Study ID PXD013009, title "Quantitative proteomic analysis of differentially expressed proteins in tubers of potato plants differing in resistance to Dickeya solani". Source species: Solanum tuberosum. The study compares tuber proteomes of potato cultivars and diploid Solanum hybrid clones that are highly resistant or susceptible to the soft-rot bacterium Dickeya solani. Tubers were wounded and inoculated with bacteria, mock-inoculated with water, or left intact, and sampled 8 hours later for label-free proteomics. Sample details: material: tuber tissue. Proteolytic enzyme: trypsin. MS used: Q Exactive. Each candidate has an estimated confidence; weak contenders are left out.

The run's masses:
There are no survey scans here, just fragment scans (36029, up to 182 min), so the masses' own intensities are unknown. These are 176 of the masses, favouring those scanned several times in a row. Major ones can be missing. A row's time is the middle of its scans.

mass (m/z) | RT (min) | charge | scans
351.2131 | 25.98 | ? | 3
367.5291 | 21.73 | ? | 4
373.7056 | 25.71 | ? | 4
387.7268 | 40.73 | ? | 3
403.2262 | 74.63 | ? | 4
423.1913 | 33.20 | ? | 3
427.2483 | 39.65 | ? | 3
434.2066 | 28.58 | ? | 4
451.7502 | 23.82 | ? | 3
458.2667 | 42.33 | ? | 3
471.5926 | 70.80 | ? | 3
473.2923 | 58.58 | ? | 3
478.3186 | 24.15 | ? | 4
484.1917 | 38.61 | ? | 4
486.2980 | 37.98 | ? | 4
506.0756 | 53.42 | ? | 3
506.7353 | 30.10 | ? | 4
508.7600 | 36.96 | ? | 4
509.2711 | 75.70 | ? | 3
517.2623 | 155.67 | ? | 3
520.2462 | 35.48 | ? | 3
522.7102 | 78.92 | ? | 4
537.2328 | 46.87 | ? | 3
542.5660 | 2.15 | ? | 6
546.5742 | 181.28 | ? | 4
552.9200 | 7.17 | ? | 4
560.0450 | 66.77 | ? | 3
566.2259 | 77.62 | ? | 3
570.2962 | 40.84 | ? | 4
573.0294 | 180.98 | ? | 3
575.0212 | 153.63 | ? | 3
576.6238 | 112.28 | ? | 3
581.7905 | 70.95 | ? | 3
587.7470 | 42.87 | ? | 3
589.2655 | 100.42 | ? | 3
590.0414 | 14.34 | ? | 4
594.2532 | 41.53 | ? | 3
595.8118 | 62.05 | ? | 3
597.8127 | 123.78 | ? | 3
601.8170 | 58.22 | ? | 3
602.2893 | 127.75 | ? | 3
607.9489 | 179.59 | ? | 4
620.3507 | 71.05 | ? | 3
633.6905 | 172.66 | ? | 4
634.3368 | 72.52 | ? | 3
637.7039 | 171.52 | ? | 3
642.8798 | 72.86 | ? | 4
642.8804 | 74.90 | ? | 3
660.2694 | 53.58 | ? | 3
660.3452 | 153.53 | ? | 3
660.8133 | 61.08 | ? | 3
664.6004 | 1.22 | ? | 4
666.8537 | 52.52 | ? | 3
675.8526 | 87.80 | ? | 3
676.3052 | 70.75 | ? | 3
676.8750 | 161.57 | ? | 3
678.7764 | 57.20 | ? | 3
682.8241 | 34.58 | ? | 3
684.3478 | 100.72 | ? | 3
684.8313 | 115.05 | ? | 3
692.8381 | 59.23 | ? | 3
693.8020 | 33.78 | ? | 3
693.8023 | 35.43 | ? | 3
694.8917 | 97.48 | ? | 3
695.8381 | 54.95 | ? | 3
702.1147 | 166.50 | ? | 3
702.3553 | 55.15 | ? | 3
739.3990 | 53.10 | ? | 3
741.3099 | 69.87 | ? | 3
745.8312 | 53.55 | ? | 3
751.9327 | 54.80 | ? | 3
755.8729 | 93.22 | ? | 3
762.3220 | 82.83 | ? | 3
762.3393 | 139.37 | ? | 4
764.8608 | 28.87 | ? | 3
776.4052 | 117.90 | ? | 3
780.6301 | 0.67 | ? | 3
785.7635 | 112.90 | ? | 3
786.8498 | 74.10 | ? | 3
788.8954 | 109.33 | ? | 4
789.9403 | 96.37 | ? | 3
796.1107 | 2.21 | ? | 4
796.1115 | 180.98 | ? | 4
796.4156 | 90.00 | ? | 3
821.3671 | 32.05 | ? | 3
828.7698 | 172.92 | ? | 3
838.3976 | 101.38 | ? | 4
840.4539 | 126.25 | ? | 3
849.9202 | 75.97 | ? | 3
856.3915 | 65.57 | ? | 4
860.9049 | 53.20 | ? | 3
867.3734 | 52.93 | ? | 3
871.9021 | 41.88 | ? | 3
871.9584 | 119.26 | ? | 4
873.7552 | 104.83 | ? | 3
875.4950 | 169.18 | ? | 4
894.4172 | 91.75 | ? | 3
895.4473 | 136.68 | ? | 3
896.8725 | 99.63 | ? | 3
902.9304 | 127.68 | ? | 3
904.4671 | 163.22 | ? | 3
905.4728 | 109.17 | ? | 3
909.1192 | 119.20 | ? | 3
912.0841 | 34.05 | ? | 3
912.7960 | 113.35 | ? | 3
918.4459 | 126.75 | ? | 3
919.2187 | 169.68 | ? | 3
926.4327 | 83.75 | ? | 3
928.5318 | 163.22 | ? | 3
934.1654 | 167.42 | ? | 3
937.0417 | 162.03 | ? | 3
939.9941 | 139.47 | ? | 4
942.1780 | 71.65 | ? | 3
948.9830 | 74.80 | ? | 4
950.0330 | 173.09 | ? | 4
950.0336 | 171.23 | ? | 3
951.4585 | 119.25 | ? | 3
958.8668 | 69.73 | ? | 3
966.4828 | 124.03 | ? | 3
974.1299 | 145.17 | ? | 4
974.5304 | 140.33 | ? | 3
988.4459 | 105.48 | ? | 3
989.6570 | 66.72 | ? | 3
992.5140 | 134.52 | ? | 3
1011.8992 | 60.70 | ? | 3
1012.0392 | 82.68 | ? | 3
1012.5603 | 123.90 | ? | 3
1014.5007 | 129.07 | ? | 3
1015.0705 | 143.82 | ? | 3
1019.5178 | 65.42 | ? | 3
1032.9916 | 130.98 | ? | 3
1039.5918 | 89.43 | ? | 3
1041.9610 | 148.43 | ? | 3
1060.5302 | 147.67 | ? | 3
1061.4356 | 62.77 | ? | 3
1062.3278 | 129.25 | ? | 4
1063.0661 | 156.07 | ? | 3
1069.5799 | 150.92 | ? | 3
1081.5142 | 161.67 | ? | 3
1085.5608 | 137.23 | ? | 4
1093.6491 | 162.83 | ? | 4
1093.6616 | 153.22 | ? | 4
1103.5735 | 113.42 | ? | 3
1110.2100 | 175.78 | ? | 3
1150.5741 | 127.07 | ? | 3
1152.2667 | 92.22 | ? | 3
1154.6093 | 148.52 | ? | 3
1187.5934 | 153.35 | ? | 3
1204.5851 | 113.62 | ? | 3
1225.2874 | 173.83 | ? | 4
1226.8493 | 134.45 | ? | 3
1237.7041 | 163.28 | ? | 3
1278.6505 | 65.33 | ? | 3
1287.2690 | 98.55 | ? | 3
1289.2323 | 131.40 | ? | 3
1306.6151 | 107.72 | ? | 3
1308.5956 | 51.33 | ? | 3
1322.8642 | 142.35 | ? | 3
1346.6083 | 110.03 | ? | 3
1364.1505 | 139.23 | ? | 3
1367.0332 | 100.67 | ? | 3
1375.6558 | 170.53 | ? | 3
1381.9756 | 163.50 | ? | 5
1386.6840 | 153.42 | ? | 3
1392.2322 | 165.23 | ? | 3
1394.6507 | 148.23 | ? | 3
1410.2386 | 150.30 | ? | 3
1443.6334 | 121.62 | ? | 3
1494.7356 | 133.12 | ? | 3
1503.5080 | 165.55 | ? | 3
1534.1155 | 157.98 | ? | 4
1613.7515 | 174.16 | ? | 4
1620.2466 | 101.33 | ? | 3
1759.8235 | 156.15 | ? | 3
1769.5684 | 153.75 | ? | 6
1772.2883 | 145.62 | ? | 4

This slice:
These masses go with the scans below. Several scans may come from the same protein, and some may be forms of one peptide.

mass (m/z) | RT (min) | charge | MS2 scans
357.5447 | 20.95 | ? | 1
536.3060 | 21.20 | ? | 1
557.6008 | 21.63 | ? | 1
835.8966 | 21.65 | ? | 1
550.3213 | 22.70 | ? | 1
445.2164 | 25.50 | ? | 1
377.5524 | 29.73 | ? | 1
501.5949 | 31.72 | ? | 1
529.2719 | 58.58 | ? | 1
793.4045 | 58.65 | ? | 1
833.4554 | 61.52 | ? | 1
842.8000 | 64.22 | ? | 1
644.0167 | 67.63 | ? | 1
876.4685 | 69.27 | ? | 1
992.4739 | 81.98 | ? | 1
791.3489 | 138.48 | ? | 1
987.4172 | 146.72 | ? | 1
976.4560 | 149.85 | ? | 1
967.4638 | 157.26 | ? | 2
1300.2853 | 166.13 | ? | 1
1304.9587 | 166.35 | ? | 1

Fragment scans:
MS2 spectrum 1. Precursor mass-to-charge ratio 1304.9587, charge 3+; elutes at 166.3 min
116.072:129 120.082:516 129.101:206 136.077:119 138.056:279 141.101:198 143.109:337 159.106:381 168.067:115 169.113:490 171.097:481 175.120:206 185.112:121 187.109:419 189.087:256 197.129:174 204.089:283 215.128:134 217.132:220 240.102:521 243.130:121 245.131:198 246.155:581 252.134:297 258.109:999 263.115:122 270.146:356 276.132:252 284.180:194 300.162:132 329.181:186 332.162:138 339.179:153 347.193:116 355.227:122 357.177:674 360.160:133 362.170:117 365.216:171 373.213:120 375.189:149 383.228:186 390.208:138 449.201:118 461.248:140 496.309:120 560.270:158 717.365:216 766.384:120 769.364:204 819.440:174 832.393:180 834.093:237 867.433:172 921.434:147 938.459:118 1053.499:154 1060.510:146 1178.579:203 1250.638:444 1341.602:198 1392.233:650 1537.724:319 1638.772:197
Best candidate: STSVFDPFSIDVFDPFKELGFPVSNSGETSAFANTR (0.90)
Source protein: a variant or close relative of SHSP domain-containing protein (KY290_029336, A0ABQ7UKG2)
Peaks accounted for: {"175.120": "y1", "390.208": "y3", "461.248": "y4", "766.384": "y7", "867.433": "y8", "1053.499": "y10", "1341.602": "y13", "1537.724": "y15", "769.364": "y15^2", "1178.579": "y22^2", "1638.772": "y30^2", "189.087": "b2", "375.189": "b4", "258.109": "b3-H2O", "357.177": "b4-H2O", "347.193": "a4", "332.162": "internal-PFS", "362.170": "internal-VFD", "449.201": "internal-SVFD", "560.270": "internal-PFSID", "120.082": "imm(F)"}

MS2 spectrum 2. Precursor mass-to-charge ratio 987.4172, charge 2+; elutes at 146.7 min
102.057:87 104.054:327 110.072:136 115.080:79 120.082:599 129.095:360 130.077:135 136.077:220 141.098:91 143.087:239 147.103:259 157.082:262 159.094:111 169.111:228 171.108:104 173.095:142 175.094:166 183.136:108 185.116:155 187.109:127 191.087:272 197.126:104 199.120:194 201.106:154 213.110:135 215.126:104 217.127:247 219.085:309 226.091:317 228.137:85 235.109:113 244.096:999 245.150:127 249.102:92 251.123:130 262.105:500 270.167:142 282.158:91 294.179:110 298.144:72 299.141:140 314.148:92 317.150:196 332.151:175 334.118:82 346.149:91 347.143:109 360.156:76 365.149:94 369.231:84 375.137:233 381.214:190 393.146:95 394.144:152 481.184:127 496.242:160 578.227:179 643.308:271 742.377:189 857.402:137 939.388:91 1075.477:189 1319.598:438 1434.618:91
Best candidate: SSSMFDPFSMDVFDSFK (0.99)
Source protein: a variant or close relative of SHSP domain-containing protein (KY290_029336, A0ABQ7UKG2)
Peaks accounted for: {"294.179": "y2", "381.214": "y3", "496.242": "y4", "643.308": "y5", "742.377": "y6", "857.402": "y7", "1075.477": "y9", "1319.598": "y11", "1434.618": "y12", "262.105": "b3", "393.146": "b4", "244.096": "b3-H2O", "375.137": "b4-H2O", "365.149": "a4", "360.156": "internal-FDP", "394.144": "internal-MFD", "578.227": "internal-PFSMD", "104.054": "imm(M)", "120.082": "imm(F)"}

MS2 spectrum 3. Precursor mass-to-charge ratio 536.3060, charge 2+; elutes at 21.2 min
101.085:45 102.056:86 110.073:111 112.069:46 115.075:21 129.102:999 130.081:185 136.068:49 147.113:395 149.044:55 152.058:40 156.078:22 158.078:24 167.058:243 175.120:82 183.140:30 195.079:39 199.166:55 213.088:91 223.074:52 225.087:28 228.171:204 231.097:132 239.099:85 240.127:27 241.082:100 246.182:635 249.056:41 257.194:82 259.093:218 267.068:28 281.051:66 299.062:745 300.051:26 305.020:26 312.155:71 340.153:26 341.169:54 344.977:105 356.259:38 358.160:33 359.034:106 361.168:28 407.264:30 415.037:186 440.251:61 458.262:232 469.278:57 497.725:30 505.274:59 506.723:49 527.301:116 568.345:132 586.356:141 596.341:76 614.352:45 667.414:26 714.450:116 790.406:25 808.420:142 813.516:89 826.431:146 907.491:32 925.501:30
Best candidate: EEVKKPDVK (0.99)
Source protein: SHSP domain-containing protein (KY290_029336, A0ABQ7UKG2)
Peaks accounted for: {"147.113": "y1", "246.182": "y2", "458.262": "y4", "586.356": "y5", "714.450": "y6", "813.516": "y7", "407.264": "y7^2", "259.093": "b2", "358.160": "b3", "614.352": "b5", "826.431": "b7", "925.501": "b8", "129.102": "y1-H2O", "228.171": "y2-H2O", "440.251": "y4-H2O", "568.345": "y5-H2O", "241.082": "b2-H2O", "340.153": "b3-H2O", "596.341": "b5-H2O", "808.420": "b7-H2O", "907.491": "b8-H2O", "102.056": "a1", "231.097": "a2", "527.301": "parent-H2O^2", "213.088": "internal-PD", "312.155": "internal-PDV", "469.278": "internal-KKPD"}

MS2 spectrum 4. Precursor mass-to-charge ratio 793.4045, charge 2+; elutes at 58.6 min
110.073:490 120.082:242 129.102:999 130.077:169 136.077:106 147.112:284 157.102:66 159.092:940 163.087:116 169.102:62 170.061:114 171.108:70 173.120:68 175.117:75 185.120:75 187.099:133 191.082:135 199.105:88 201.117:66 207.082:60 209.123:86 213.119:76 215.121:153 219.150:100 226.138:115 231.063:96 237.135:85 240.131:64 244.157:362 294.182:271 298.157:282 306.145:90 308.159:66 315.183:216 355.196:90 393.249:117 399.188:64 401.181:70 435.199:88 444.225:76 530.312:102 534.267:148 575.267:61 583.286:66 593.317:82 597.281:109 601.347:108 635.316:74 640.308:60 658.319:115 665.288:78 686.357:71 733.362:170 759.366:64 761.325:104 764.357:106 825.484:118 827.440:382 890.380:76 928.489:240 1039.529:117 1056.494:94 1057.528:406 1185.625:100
Best candidate: VDWKETPEAHVFK (0.99)
Source protein: a variant or close relative of SHSP domain-containing protein (KY290_029336, A0ABQ7UKG2)
Peaks accounted for: {"147.112": "y1", "294.182": "y2", "393.249": "y3", "530.312": "y4", "601.347": "y5", "827.440": "y7", "928.489": "y8", "1057.528": "y9", "1185.625": "y10", "593.317": "y10^2", "686.357": "y11^2", "401.181": "b3", "658.319": "b5", "759.366": "b6", "1056.494": "b9", "597.281": "b10^2", "129.102": "y1-H2O", "1039.529": "y9-H2O", "640.308": "b5-H2O", "237.135": "internal-HV", "315.183": "internal-WK", "399.188": "internal-TPEA", "435.199": "internal-PEAH", "444.225": "internal-WKE", "534.267": "internal-PEAHV", "110.073": "imm(H)", "120.082": "imm(F)", "159.092": "imm(W)"}

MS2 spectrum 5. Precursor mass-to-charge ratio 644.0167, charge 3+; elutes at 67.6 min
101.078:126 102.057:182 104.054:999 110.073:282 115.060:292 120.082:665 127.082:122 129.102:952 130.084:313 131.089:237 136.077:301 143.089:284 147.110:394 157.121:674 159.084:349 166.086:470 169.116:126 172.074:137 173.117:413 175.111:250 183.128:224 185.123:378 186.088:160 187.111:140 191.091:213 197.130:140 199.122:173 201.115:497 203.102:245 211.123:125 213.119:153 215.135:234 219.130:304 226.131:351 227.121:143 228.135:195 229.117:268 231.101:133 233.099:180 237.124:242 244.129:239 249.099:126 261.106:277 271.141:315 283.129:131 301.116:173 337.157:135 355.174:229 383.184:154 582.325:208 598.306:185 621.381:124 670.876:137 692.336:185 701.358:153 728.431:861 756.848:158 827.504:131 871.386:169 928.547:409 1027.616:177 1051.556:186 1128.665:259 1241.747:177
Best candidate: ASMENGVLTVTVPKEQVK (0.90)
Source protein: a variant or close relative of SHSP domain-containing protein (KY290_029336, A0ABQ7UKG2)
Peaks accounted for: {"147.110": "y1", "728.431": "y6", "827.504": "y7", "928.547": "y8", "1027.616": "y9", "1128.665": "y10", "1241.747": "y11", "621.381": "y11^2", "129.102": "y1-H2O", "271.141": "internal-NGV", "301.116": "internal-ENG", "582.325": "internal-PKEQV", "102.057": "imm(E)", "104.054": "imm(M)"}

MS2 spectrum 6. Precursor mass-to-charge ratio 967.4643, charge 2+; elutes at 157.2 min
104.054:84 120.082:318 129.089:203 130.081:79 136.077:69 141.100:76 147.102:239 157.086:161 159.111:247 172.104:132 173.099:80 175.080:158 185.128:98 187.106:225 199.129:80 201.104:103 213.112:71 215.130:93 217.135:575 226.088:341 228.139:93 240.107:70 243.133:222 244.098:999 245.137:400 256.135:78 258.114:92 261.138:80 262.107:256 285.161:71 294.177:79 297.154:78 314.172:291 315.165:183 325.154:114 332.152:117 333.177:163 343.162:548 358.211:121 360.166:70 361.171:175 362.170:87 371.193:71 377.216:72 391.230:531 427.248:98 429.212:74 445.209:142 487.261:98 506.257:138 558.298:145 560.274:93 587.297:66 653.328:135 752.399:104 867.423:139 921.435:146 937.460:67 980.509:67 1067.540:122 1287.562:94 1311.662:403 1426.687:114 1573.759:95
Best candidate: SSSVFDPFSIDVFDPFK (0.99)
Source protein: SHSP domain-containing protein (KY290_029336, A0ABQ7UKG2)
Peaks accounted for: {"294.177": "y2", "391.230": "y3", "506.257": "y4", "653.328": "y5", "752.399": "y6", "867.423": "y7", "980.509": "y8", "1067.540": "y9", "1311.662": "y11", "1426.687": "y12", "1573.759": "y13", "262.107": "b3", "361.171": "b4", "343.162": "b4-H2O", "333.177": "a4", "362.170": "internal-VFD", "560.274": "internal-PFSID", "120.082": "imm(F)"}

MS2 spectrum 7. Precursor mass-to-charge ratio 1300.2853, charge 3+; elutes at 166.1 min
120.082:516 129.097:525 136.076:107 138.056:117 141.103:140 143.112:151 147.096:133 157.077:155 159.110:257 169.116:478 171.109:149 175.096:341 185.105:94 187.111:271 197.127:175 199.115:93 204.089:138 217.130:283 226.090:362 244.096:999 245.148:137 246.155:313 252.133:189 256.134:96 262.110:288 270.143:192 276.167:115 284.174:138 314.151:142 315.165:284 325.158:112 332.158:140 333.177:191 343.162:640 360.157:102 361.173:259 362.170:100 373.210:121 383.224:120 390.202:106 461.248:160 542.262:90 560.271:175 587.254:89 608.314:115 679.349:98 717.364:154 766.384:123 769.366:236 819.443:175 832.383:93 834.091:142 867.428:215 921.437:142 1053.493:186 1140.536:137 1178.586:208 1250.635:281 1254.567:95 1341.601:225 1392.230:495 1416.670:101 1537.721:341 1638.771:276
Best candidate: SSSVFDPFSIDVFDPFKELGFPVSNSGETSAFANTR (0.90)
Source protein: SHSP domain-containing protein (KY290_029336, A0ABQ7UKG2)
Peaks accounted for: {"276.167": "y2", "390.202": "y3", "461.248": "y4", "608.314": "y5", "679.349": "y6", "766.384": "y7", "867.428": "y8", "1053.493": "y10", "1140.536": "y11", "1254.567": "y12", "1341.601": "y13", "1537.721": "y15", "769.366": "y15^2", "1178.586": "y22^2", "1416.670": "y26^2", "1638.771": "y30^2", "361.173": "b4", "244.096": "b3-H2O", "343.162": "b4-H2O", "333.177": "a4", "314.151": "internal-PFS-H2O", "332.158": "internal-PFS", "360.157": "internal-FDP", "362.170": "internal-VFD", "560.271": "internal-PFSID", "120.082": "imm(F)"}

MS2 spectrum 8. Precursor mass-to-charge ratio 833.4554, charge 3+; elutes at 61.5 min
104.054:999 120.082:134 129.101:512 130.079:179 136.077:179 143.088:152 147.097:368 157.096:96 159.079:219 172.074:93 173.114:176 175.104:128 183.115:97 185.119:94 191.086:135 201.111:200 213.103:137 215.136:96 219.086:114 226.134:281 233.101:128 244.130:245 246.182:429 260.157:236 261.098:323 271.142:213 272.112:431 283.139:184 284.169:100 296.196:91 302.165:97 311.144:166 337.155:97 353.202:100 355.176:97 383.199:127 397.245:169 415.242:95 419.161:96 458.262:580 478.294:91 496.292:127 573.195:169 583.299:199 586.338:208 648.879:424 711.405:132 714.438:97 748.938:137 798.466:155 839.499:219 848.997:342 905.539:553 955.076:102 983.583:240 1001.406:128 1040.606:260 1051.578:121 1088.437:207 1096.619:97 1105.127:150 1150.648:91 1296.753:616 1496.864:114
Best candidate: ASMENGVLTVTVPKEEVKKPDVK (0.99)
Source protein: SHSP domain-containing protein (KY290_029336, A0ABQ7UKG2)
Peaks accounted for: {"246.182": "y2", "458.262": "y4", "1296.753": "y11", "648.879": "y11^2", "1496.864": "y13", "748.938": "y13^2", "798.466": "y14^2", "848.997": "y15^2", "905.539": "y16^2", "955.076": "y17^2", "983.583": "y18^2", "1040.606": "y19^2", "1105.127": "y20^2", "159.079": "b2", "419.161": "b4", "129.101": "y1-H2O", "1096.619": "y20-NH3^2", "573.195": "b6-NH3", "157.096": "internal-GV", "271.142": "internal-NGV", "397.245": "internal-VTVP", "711.405": "internal-PKEEVK", "104.054": "imm(M)"}

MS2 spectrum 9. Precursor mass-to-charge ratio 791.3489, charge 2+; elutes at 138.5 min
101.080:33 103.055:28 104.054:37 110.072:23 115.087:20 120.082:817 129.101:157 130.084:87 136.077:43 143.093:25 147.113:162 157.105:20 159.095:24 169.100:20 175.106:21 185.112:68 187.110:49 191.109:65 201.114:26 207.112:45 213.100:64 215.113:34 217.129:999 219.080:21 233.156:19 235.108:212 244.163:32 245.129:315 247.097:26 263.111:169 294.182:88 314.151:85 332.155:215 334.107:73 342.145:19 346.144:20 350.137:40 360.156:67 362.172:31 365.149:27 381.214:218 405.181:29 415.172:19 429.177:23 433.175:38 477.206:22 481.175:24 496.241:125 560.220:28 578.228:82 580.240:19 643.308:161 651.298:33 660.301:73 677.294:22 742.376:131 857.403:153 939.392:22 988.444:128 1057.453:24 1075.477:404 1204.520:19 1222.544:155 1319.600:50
Relative to scan 2, this peptide measures about 392.14 Da lighter. The peaks in common include scan 2's y2, y3, y4, y5, y6, y7, y9 and y11.
Best candidate: FDPFSMDVFDSFK (0.99)
Source protein: a variant or close relative of SHSP domain-containing protein (KY290_029336, A0ABQ7UKG2)
Peaks accounted for: {"147.113": "y1", "294.182": "y2", "381.214": "y3", "496.241": "y4", "643.308": "y5", "742.376": "y6", "857.403": "y7", "988.444": "y8", "1075.477": "y9", "1222.544": "y10", "1319.600": "y11", "660.301": "y11^2", "360.156": "b3", "939.392": "b8", "129.101": "y1-H2O", "130.084": "y1-NH3", "651.298": "y11-H2O^2", "342.145": "b3-H2O", "235.108": "a2", "219.080": "internal-SM", "245.129": "internal-PF", "334.107": "internal-SMD", "346.144": "internal-MDV", "350.137": "internal-FDS", "362.172": "internal-DVF", "433.175": "internal-SMDV", "481.175": "internal-FSMD", "578.228": "internal-PFSMD", "677.294": "internal-PFSMDV", "104.054": "imm(M)", "120.082": "imm(F)"}

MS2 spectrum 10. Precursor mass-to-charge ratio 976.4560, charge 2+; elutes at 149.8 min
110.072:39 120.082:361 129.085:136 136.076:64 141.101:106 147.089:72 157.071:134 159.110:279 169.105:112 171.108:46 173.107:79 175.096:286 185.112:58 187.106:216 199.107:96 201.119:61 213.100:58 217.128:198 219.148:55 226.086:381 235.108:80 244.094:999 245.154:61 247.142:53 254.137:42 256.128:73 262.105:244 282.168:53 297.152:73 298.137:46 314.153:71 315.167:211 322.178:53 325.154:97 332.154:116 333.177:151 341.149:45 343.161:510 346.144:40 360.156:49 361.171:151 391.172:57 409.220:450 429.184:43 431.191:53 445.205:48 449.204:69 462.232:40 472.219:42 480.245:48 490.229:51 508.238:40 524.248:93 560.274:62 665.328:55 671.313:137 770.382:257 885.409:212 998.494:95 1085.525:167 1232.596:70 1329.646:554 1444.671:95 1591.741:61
Best candidate: SSSVFDPFSIDVFDSFR (0.99)
Source protein: a variant or close relative of SHSP domain-containing protein (KY290_029336, A0ABQ7UKG2)
Peaks accounted for: {"409.220": "y3", "524.248": "y4", "671.313": "y5", "770.382": "y6", "885.409": "y7", "998.494": "y8", "1085.525": "y9", "1232.596": "y10", "1329.646": "y11", "665.328": "y11^2", "1444.671": "y12", "1591.741": "y13", "262.105": "b3", "361.171": "b4", "508.238": "b5", "244.094": "b3-H2O", "343.161": "b4-H2O", "490.229": "b5-H2O", "333.177": "a4", "480.245": "a5", "187.106": "internal-SV", "219.148": "internal-VF-CO", "235.108": "internal-FS", "247.142": "internal-VF", "360.156": "internal-FDP", "449.204": "internal-SVFD", "560.274": "internal-PFSID", "120.082": "imm(F)"}

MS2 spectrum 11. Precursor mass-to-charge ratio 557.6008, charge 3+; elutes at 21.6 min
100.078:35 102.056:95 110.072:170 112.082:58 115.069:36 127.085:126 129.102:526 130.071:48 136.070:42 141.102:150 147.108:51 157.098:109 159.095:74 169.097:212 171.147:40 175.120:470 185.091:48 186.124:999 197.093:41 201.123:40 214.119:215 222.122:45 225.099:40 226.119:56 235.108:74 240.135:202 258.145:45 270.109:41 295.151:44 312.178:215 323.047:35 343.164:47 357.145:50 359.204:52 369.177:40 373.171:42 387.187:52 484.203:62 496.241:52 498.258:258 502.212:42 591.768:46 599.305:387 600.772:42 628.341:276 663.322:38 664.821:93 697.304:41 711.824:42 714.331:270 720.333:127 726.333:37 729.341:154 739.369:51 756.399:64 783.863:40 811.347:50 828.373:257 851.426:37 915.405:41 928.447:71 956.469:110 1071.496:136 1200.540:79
Best candidate: NVEKEDKNDTWHR (0.99)
Source protein: a variant or close relative of SHSP domain-containing protein (KY290_029336, A0ABQ7UKG2)
Peaks accounted for: {"175.120": "y1", "312.178": "y2", "498.258": "y3", "599.305": "y4", "714.331": "y5", "828.373": "y6", "956.469": "y7", "1071.496": "y8", "1200.540": "y9", "600.772": "y9^2", "664.821": "y10^2", "729.341": "y11^2", "214.119": "b2", "343.164": "b3", "295.151": "y2-NH3", "811.347": "y6-NH3", "591.768": "y9-H2O^2", "720.333": "y11-H2O^2", "197.093": "b2-NH3", "186.124": "a2", "240.135": "internal-EK-H2O", "258.145": "internal-EK", "369.177": "internal-EKE-H2O", "373.171": "internal-KED", "387.187": "internal-EKE", "502.212": "internal-EKED", "102.056": "imm(E)", "110.072": "imm(H)"}

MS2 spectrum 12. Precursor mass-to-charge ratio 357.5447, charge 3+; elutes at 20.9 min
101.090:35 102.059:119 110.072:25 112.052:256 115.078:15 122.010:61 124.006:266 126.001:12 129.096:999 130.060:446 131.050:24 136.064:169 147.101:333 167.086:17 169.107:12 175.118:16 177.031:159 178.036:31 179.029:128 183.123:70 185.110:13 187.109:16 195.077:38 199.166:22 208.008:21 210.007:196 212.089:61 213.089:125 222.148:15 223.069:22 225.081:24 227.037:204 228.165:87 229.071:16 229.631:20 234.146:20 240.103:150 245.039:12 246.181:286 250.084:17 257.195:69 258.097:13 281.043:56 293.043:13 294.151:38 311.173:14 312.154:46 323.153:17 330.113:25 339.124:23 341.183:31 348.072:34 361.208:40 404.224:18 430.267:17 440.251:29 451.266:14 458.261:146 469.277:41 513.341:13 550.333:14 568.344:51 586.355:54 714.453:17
Best candidate: EQVKKPDVK (0.90)
Source protein: a variant or close relative of SHSP domain-containing protein (KY290_029336, A0ABQ7UKG2)
Peaks accounted for: {"246.181": "y2", "361.208": "y3", "458.261": "y4", "229.631": "y4^2", "586.355": "y5", "714.453": "y6", "440.251": "y4-H2O", "568.344": "y5-H2O", "404.224": "b7-H2O^2"}

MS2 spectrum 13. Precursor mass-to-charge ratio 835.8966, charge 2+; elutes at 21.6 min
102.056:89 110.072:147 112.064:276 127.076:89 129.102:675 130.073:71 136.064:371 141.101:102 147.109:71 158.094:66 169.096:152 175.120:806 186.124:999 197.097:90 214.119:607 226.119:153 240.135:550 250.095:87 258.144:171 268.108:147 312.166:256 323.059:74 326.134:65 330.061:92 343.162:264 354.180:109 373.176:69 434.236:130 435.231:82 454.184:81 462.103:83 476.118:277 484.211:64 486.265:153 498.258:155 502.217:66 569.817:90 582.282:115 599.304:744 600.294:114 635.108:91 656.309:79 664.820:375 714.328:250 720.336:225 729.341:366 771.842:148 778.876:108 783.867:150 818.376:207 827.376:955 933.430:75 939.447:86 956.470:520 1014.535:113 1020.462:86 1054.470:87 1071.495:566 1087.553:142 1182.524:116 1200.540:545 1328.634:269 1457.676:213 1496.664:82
The same neutral mass as scan 11, in a different charge state and at about the same time. Recurring here: that scan's y3, y4, y5, y7, y8, y9, y10^2 and y11^2.
Best candidate: NVEKEDKNDTWHR (0.99)
Source protein: a variant or close relative of SHSP domain-containing protein (KY290_029336, A0ABQ7UKG2)
Peaks accounted for: {"175.120": "y1", "498.258": "y3", "599.304": "y4", "714.328": "y5", "956.470": "y7", "1071.495": "y8", "1200.540": "y9", "1328.634": "y10", "664.820": "y10^2", "1457.676": "y11", "729.341": "y11^2", "778.876": "y12^2", "214.119": "b2", "343.162": "b3", "600.294": "b5", "1496.664": "b12", "158.094": "y1-NH3", "1182.524": "y9-H2O", "656.309": "y10-NH3^2", "720.336": "y11-H2O^2", "326.134": "b3-NH3", "582.282": "b5-H2O", "939.447": "b8-H2O", "186.124": "a2", "827.376": "parent-NH3^2", "240.135": "internal-EK-H2O", "258.144": "internal-EK", "502.217": "internal-EKED", "102.056": "imm(E)", "110.072": "imm(H)"}

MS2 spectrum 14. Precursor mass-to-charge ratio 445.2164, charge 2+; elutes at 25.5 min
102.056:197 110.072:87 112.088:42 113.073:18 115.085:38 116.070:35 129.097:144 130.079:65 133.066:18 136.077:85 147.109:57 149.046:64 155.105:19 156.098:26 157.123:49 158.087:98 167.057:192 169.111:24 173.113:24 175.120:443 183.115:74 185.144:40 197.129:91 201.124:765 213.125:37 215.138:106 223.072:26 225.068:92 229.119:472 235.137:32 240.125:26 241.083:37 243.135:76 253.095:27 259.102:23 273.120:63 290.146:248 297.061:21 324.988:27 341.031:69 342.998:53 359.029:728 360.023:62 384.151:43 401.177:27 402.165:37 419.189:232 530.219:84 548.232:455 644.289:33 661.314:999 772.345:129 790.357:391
Best candidate: VEIEEDR (0.99)
Source protein: SHSP domain-containing protein (KY290_029336, A0ABQ7UKG2)
Peaks accounted for: {"175.120": "y1", "290.146": "y2", "419.189": "y3", "548.232": "y4", "661.314": "y5", "790.357": "y6", "229.119": "b2", "273.120": "y2-NH3", "401.177": "y3-H2O", "402.165": "y3-NH3", "530.219": "y4-H2O", "644.289": "y5-NH3", "772.345": "y6-H2O", "201.124": "a2", "215.138": "internal-EI-CO", "243.135": "internal-EI", "102.056": "imm(E)", "112.088": "imm(R-NH3)"}

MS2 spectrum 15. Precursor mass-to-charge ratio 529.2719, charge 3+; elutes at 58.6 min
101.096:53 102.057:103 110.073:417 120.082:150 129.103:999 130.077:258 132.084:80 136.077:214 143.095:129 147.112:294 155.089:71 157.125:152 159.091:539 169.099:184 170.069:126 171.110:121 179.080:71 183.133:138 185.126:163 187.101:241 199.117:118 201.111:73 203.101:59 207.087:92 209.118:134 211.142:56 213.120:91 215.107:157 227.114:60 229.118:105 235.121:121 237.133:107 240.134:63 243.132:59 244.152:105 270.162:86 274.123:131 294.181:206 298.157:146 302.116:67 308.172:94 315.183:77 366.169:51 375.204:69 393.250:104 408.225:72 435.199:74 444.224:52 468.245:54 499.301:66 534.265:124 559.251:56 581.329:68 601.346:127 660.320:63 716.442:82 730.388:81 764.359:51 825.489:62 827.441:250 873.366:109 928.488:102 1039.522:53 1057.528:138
The same neutral mass as scan 4, at another charge and at about the same time. The peaks in common include scan 4's y1, y2, y3, y5, y7, y8 and y9.
Best candidate: VDWKETPEAHVFK (0.99)
Source protein: a variant or close relative of SHSP domain-containing protein (KY290_029336, A0ABQ7UKG2)
Peaks accounted for: {"147.112": "y1", "294.181": "y2", "393.250": "y3", "601.346": "y5", "730.388": "y6", "827.441": "y7", "928.488": "y8", "1057.528": "y9", "129.103": "y1-H2O", "1039.522": "y9-H2O", "308.172": "internal-AHV", "435.199": "internal-PEAH", "444.224": "internal-WKE", "534.265": "internal-PEAHV", "559.251": "internal-DWKE", "110.073": "imm(H)", "120.082": "imm(F)", "159.091": "imm(W)"}

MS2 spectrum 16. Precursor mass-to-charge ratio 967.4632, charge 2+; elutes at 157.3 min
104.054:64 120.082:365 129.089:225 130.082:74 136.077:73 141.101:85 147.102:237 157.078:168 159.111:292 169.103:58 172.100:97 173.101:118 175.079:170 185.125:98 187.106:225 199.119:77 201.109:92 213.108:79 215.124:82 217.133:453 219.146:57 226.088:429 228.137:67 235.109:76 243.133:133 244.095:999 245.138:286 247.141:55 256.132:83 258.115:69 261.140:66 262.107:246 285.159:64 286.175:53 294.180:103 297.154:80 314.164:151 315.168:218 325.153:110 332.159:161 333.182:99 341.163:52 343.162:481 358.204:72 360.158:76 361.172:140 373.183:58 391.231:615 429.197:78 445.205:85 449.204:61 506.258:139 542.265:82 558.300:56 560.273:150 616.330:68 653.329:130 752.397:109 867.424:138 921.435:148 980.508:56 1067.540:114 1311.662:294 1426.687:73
Same precursor as scan 6 and at about the same time. Recurring here: scan 6's y4, y5, y6, y7, y8, y9, y11 and y12.
Best candidate: SSSVFDPFSIDVFDPFK (0.99)
Source protein: SHSP domain-containing protein (KY290_029336, A0ABQ7UKG2)
Peaks accounted for: {"294.180": "y2", "391.231": "y3", "506.258": "y4", "653.329": "y5", "752.397": "y6", "867.424": "y7", "980.508": "y8", "1067.540": "y9", "1311.662": "y11", "1426.687": "y12", "262.107": "b3", "361.172": "b4", "244.095": "b3-H2O", "343.162": "b4-H2O", "332.159": "internal-PFS", "449.204": "internal-SVFD", "560.273": "internal-PFSID", "120.082": "imm(F)"}

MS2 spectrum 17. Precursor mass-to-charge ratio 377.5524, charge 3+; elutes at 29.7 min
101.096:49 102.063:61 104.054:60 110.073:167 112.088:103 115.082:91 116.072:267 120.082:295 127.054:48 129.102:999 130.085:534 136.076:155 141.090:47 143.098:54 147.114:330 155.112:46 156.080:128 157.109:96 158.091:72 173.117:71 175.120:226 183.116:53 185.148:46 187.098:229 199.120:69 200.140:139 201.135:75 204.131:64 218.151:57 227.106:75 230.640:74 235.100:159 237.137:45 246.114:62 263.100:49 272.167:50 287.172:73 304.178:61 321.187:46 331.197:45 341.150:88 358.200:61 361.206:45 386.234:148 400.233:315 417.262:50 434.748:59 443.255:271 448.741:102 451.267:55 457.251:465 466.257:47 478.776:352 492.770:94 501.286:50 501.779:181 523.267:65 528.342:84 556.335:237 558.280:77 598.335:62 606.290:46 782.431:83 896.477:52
Best candidate: RFRLPENAK (0.99)
Source protein: SHSP domain-containing protein (KY290_029336, A0ABQ7UKG2)
Peaks accounted for: {"147.114": "y1", "218.151": "y2", "558.280": "y5", "304.178": "b2", "230.640": "b3^2", "400.233": "b6^2", "457.251": "b7^2", "492.770": "b8^2", "129.102": "y1-H2O", "130.085": "y1-NH3", "200.140": "y2-H2O", "478.776": "y8-H2O^2", "443.255": "b3-NH3", "556.335": "b4-NH3", "782.431": "b6-NH3", "896.477": "b7-NH3", "448.741": "b7-NH3^2", "417.262": "internal-FRL", "112.088": "imm(R-NH3)", "120.082": "imm(F)"}

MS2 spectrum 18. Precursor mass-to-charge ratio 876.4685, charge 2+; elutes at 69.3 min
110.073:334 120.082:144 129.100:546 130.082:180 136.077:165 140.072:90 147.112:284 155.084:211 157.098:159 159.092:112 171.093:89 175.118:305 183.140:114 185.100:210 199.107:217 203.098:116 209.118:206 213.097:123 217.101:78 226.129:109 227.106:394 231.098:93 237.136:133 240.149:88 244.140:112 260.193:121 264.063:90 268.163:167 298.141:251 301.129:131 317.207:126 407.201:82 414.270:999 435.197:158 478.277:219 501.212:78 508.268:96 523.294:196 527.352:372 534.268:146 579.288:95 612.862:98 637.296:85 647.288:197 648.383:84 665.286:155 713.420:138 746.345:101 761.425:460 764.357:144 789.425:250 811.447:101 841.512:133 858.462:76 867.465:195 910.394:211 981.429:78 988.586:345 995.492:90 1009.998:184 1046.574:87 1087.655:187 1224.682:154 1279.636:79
Best candidate: ETPEAHVFKADLPGLK (0.99)
Source protein: SHSP domain-containing protein (KY290_029336, A0ABQ7UKG2)
Peaks accounted for: {"147.112": "y1", "260.193": "y2", "414.270": "y4", "527.352": "y5", "713.420": "y7", "841.512": "y8", "988.586": "y9", "1087.655": "y10", "612.862": "y11^2", "648.383": "y12^2", "761.425": "y14^2", "231.098": "b2", "665.286": "b6", "764.357": "b7", "647.288": "b6-H2O", "746.345": "b7-H2O", "637.296": "a6", "867.465": "parent-H2O^2", "298.141": "internal-PEA", "435.197": "internal-PEAH", "534.268": "internal-PEAHV", "110.073": "imm(H)", "120.082": "imm(F)"}

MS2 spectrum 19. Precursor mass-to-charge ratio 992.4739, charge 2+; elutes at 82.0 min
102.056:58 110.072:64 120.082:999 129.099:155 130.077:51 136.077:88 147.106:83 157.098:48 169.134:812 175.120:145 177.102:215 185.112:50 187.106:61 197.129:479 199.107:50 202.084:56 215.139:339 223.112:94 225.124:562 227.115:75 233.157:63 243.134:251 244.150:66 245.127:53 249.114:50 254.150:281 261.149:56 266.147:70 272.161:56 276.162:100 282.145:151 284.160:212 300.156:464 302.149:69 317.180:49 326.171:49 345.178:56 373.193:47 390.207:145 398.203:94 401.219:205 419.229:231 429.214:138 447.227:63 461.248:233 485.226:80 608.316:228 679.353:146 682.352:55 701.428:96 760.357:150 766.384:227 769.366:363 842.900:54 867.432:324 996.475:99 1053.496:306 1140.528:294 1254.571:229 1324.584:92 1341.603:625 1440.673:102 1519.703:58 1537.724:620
Compared with scan 7, the neutral mass is about 1914.90 Da lighter. The peaks in common include scan 7's y7, y8, y10, y11, y12, y13, y15 and y15^2.
Best candidate: ELGFPVSNSGETSAFANTR (0.99)
Source protein: SHSP domain-containing protein (KY290_029336, A0ABQ7UKG2)
Peaks accounted for: {"175.120": "y1", "390.207": "y3", "461.248": "y4", "608.316": "y5", "679.353": "y6", "766.384": "y7", "867.432": "y8", "996.475": "y9", "1053.496": "y10", "1140.528": "y11", "1254.571": "y12", "1341.603": "y13", "1440.673": "y14", "1537.724": "y15", "769.366": "y15^2", "842.900": "y16^2", "243.134": "b2", "300.156": "b3", "447.227": "b4", "1324.584": "y13-NH3", "1519.703": "y15-H2O", "760.357": "y15-H2O^2", "225.124": "b2-H2O", "282.145": "b3-H2O", "429.214": "b4-H2O", "102.056": "a1", "215.139": "a2", "272.161": "a3", "419.229": "a4", "169.134": "internal-PV-CO", "187.106": "internal-VS", "197.129": "internal-PV", "202.084": "internal-SN", "245.127": "internal-FP", "284.160": "internal-PVS", "302.149": "internal-GFP", "398.203": "internal-PVSN", "401.219": "internal-GFPV", "120.082": "imm(F)"}

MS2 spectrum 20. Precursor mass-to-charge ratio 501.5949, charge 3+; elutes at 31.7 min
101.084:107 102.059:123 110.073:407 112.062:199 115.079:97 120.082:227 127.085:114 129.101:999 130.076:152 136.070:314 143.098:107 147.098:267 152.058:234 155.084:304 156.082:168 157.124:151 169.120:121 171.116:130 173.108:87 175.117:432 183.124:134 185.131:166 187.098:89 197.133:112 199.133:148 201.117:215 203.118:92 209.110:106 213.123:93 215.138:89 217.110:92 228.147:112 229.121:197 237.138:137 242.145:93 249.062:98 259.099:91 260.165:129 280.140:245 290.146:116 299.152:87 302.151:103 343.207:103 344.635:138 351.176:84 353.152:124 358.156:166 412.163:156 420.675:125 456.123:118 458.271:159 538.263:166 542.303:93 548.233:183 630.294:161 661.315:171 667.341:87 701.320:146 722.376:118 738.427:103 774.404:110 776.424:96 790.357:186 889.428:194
Compared with scan 14, the neutral mass is about 613.34 Da heavier. Recurring here: that scan's y1, y2, y4, y5 and y6.
Best candidate: KEEVKVEIEEDR (0.90)
Source protein: SHSP domain-containing protein (KY290_029336, A0ABQ7UKG2)
Peaks accounted for: {"175.117": "y1", "290.146": "y2", "548.233": "y4", "661.315": "y5", "790.357": "y6", "889.428": "y7"}

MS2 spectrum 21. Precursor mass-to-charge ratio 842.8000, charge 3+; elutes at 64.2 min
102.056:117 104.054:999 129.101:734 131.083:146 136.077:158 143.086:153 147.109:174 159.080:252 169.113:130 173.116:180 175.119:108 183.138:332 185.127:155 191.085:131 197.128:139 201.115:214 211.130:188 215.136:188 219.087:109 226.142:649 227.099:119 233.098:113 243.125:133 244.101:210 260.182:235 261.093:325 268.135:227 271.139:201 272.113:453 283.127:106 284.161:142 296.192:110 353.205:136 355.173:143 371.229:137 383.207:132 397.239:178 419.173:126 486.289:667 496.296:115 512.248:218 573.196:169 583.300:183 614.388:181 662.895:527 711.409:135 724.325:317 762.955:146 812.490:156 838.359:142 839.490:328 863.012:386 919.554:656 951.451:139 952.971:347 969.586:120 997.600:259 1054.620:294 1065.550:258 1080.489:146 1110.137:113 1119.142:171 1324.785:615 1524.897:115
Best candidate: ASMENGVLTVTVPKEEVKKPEIK (0.90)
Source protein: a variant or close relative of SHSP domain-containing protein (KY290_029336, A0ABQ7UKG2)
Peaks accounted for: {"486.289": "y4", "614.388": "y5", "1324.785": "y11", "662.895": "y11^2", "1524.897": "y13", "762.955": "y13^2", "812.490": "y14^2", "863.012": "y15^2", "919.554": "y16^2", "997.600": "y18^2", "1054.620": "y19^2", "1119.142": "y20^2", "129.101": "y1-H2O", "371.229": "y3-H2O", "1110.137": "y20-H2O^2", "573.196": "b6-NH3", "131.083": "a2", "271.139": "internal-NGV", "711.409": "internal-PKEEVK", "102.056": "imm(E)", "104.054": "imm(M)"}

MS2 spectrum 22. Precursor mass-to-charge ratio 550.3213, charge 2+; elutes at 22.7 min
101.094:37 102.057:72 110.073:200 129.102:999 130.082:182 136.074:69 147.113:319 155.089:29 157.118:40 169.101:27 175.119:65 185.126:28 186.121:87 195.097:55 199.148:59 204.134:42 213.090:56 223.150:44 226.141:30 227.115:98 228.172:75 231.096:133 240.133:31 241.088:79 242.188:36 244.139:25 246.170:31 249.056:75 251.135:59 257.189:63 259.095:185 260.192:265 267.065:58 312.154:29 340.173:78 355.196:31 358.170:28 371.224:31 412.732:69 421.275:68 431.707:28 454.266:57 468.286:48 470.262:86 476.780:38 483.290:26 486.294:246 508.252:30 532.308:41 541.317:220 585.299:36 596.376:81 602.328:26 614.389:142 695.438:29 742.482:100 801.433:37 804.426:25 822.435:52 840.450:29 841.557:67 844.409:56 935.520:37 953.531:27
Best candidate: EEVKKPEIK (0.99)
Source protein: a variant or close relative of SHSP domain-containing protein (KY290_029336, A0ABQ7UKG2)
Peaks accounted for: {"147.113": "y1", "486.294": "y4", "614.389": "y5", "742.482": "y6", "841.557": "y7", "421.275": "y7^2", "259.095": "b2", "840.450": "b7", "953.531": "b8", "129.102": "y1-H2O", "242.188": "y2-H2O", "468.286": "y4-H2O", "596.376": "y5-H2O", "822.435": "b7-H2O", "935.520": "b8-H2O", "231.096": "a2", "541.317": "parent-H2O^2", "355.196": "internal-KPE", "483.290": "internal-KKPE"}

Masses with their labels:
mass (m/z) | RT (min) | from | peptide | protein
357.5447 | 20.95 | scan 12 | EQVKKPDVK | a variant or close relative of SHSP domain-containing protein (A0ABQ7UKG2)
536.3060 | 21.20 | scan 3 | EEVKKPDVK | SHSP domain-containing protein (A0ABQ7UKG2)
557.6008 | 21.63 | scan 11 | NVEKEDKNDTWHR | a variant or close relative of SHSP domain-containing protein (A0ABQ7UKG2)
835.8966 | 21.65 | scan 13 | NVEKEDKNDTWHR | a variant or close relative of SHSP domain-containing protein (A0ABQ7UKG2)
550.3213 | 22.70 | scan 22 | EEVKKPEIK | a variant or close relative of SHSP domain-containing protein (A0ABQ7UKG2)
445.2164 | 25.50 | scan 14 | VEIEEDR | SHSP domain-containing protein (A0ABQ7UKG2)
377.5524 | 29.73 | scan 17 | RFRLPENAK | SHSP domain-containing protein (A0ABQ7UKG2)
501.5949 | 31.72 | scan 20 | KEEVKVEIEEDR | SHSP domain-containing protein (A0ABQ7UKG2)
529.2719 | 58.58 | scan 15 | VDWKETPEAHVFK | a variant or close relative of SHSP domain-containing protein (A0ABQ7UKG2)
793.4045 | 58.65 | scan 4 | VDWKETPEAHVFK | a variant or close relative of SHSP domain-containing protein (A0ABQ7UKG2)
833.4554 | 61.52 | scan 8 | ASMENGVLTVTVPKEEVKKPDVK | SHSP domain-containing protein (A0ABQ7UKG2)
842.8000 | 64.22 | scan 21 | ASMENGVLTVTVPKEEVKKPEIK | a variant or close relative of SHSP domain-containing protein (A0ABQ7UKG2)
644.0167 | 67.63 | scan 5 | ASMENGVLTVTVPKEQVK | a variant or close relative of SHSP domain-containing protein (A0ABQ7UKG2)
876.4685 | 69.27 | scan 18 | ETPEAHVFKADLPGLK | SHSP domain-containing protein (A0ABQ7UKG2)
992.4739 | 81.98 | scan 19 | ELGFPVSNSGETSAFANTR | SHSP domain-containing protein (A0ABQ7UKG2)
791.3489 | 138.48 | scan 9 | FDPFSMDVFDSFK | a variant or close relative of SHSP domain-containing protein (A0ABQ7UKG2)
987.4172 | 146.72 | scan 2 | SSSMFDPFSMDVFDSFK | a variant or close relative of SHSP domain-containing protein (A0ABQ7UKG2)
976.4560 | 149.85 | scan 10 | SSSVFDPFSIDVFDSFR | a variant or close relative of SHSP domain-containing protein (A0ABQ7UKG2)
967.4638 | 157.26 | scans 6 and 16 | SSSVFDPFSIDVFDPFK | SHSP domain-containing protein (A0ABQ7UKG2)
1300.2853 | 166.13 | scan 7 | SSSVFDPFSIDVFDPFKELGFPVSNSGETSAFANTR | SHSP domain-containing protein (A0ABQ7UKG2)
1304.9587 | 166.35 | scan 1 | STSVFDPFSIDVFDPFKELGFPVSNSGETSAFANTR | a variant or close relative of SHSP domain-containing protein (A0ABQ7UKG2)

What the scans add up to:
- Scans 1, 2, 3, 4, 5, 6, 7, 8, 9, 10, 11, 12, 13, 14, 15, 16, 17, 18, 19, 20, 21 and 22: 19 peptides of SHSP domain-containing protein (KY290_029336, A0ABQ7UKG2) or of its close relatives.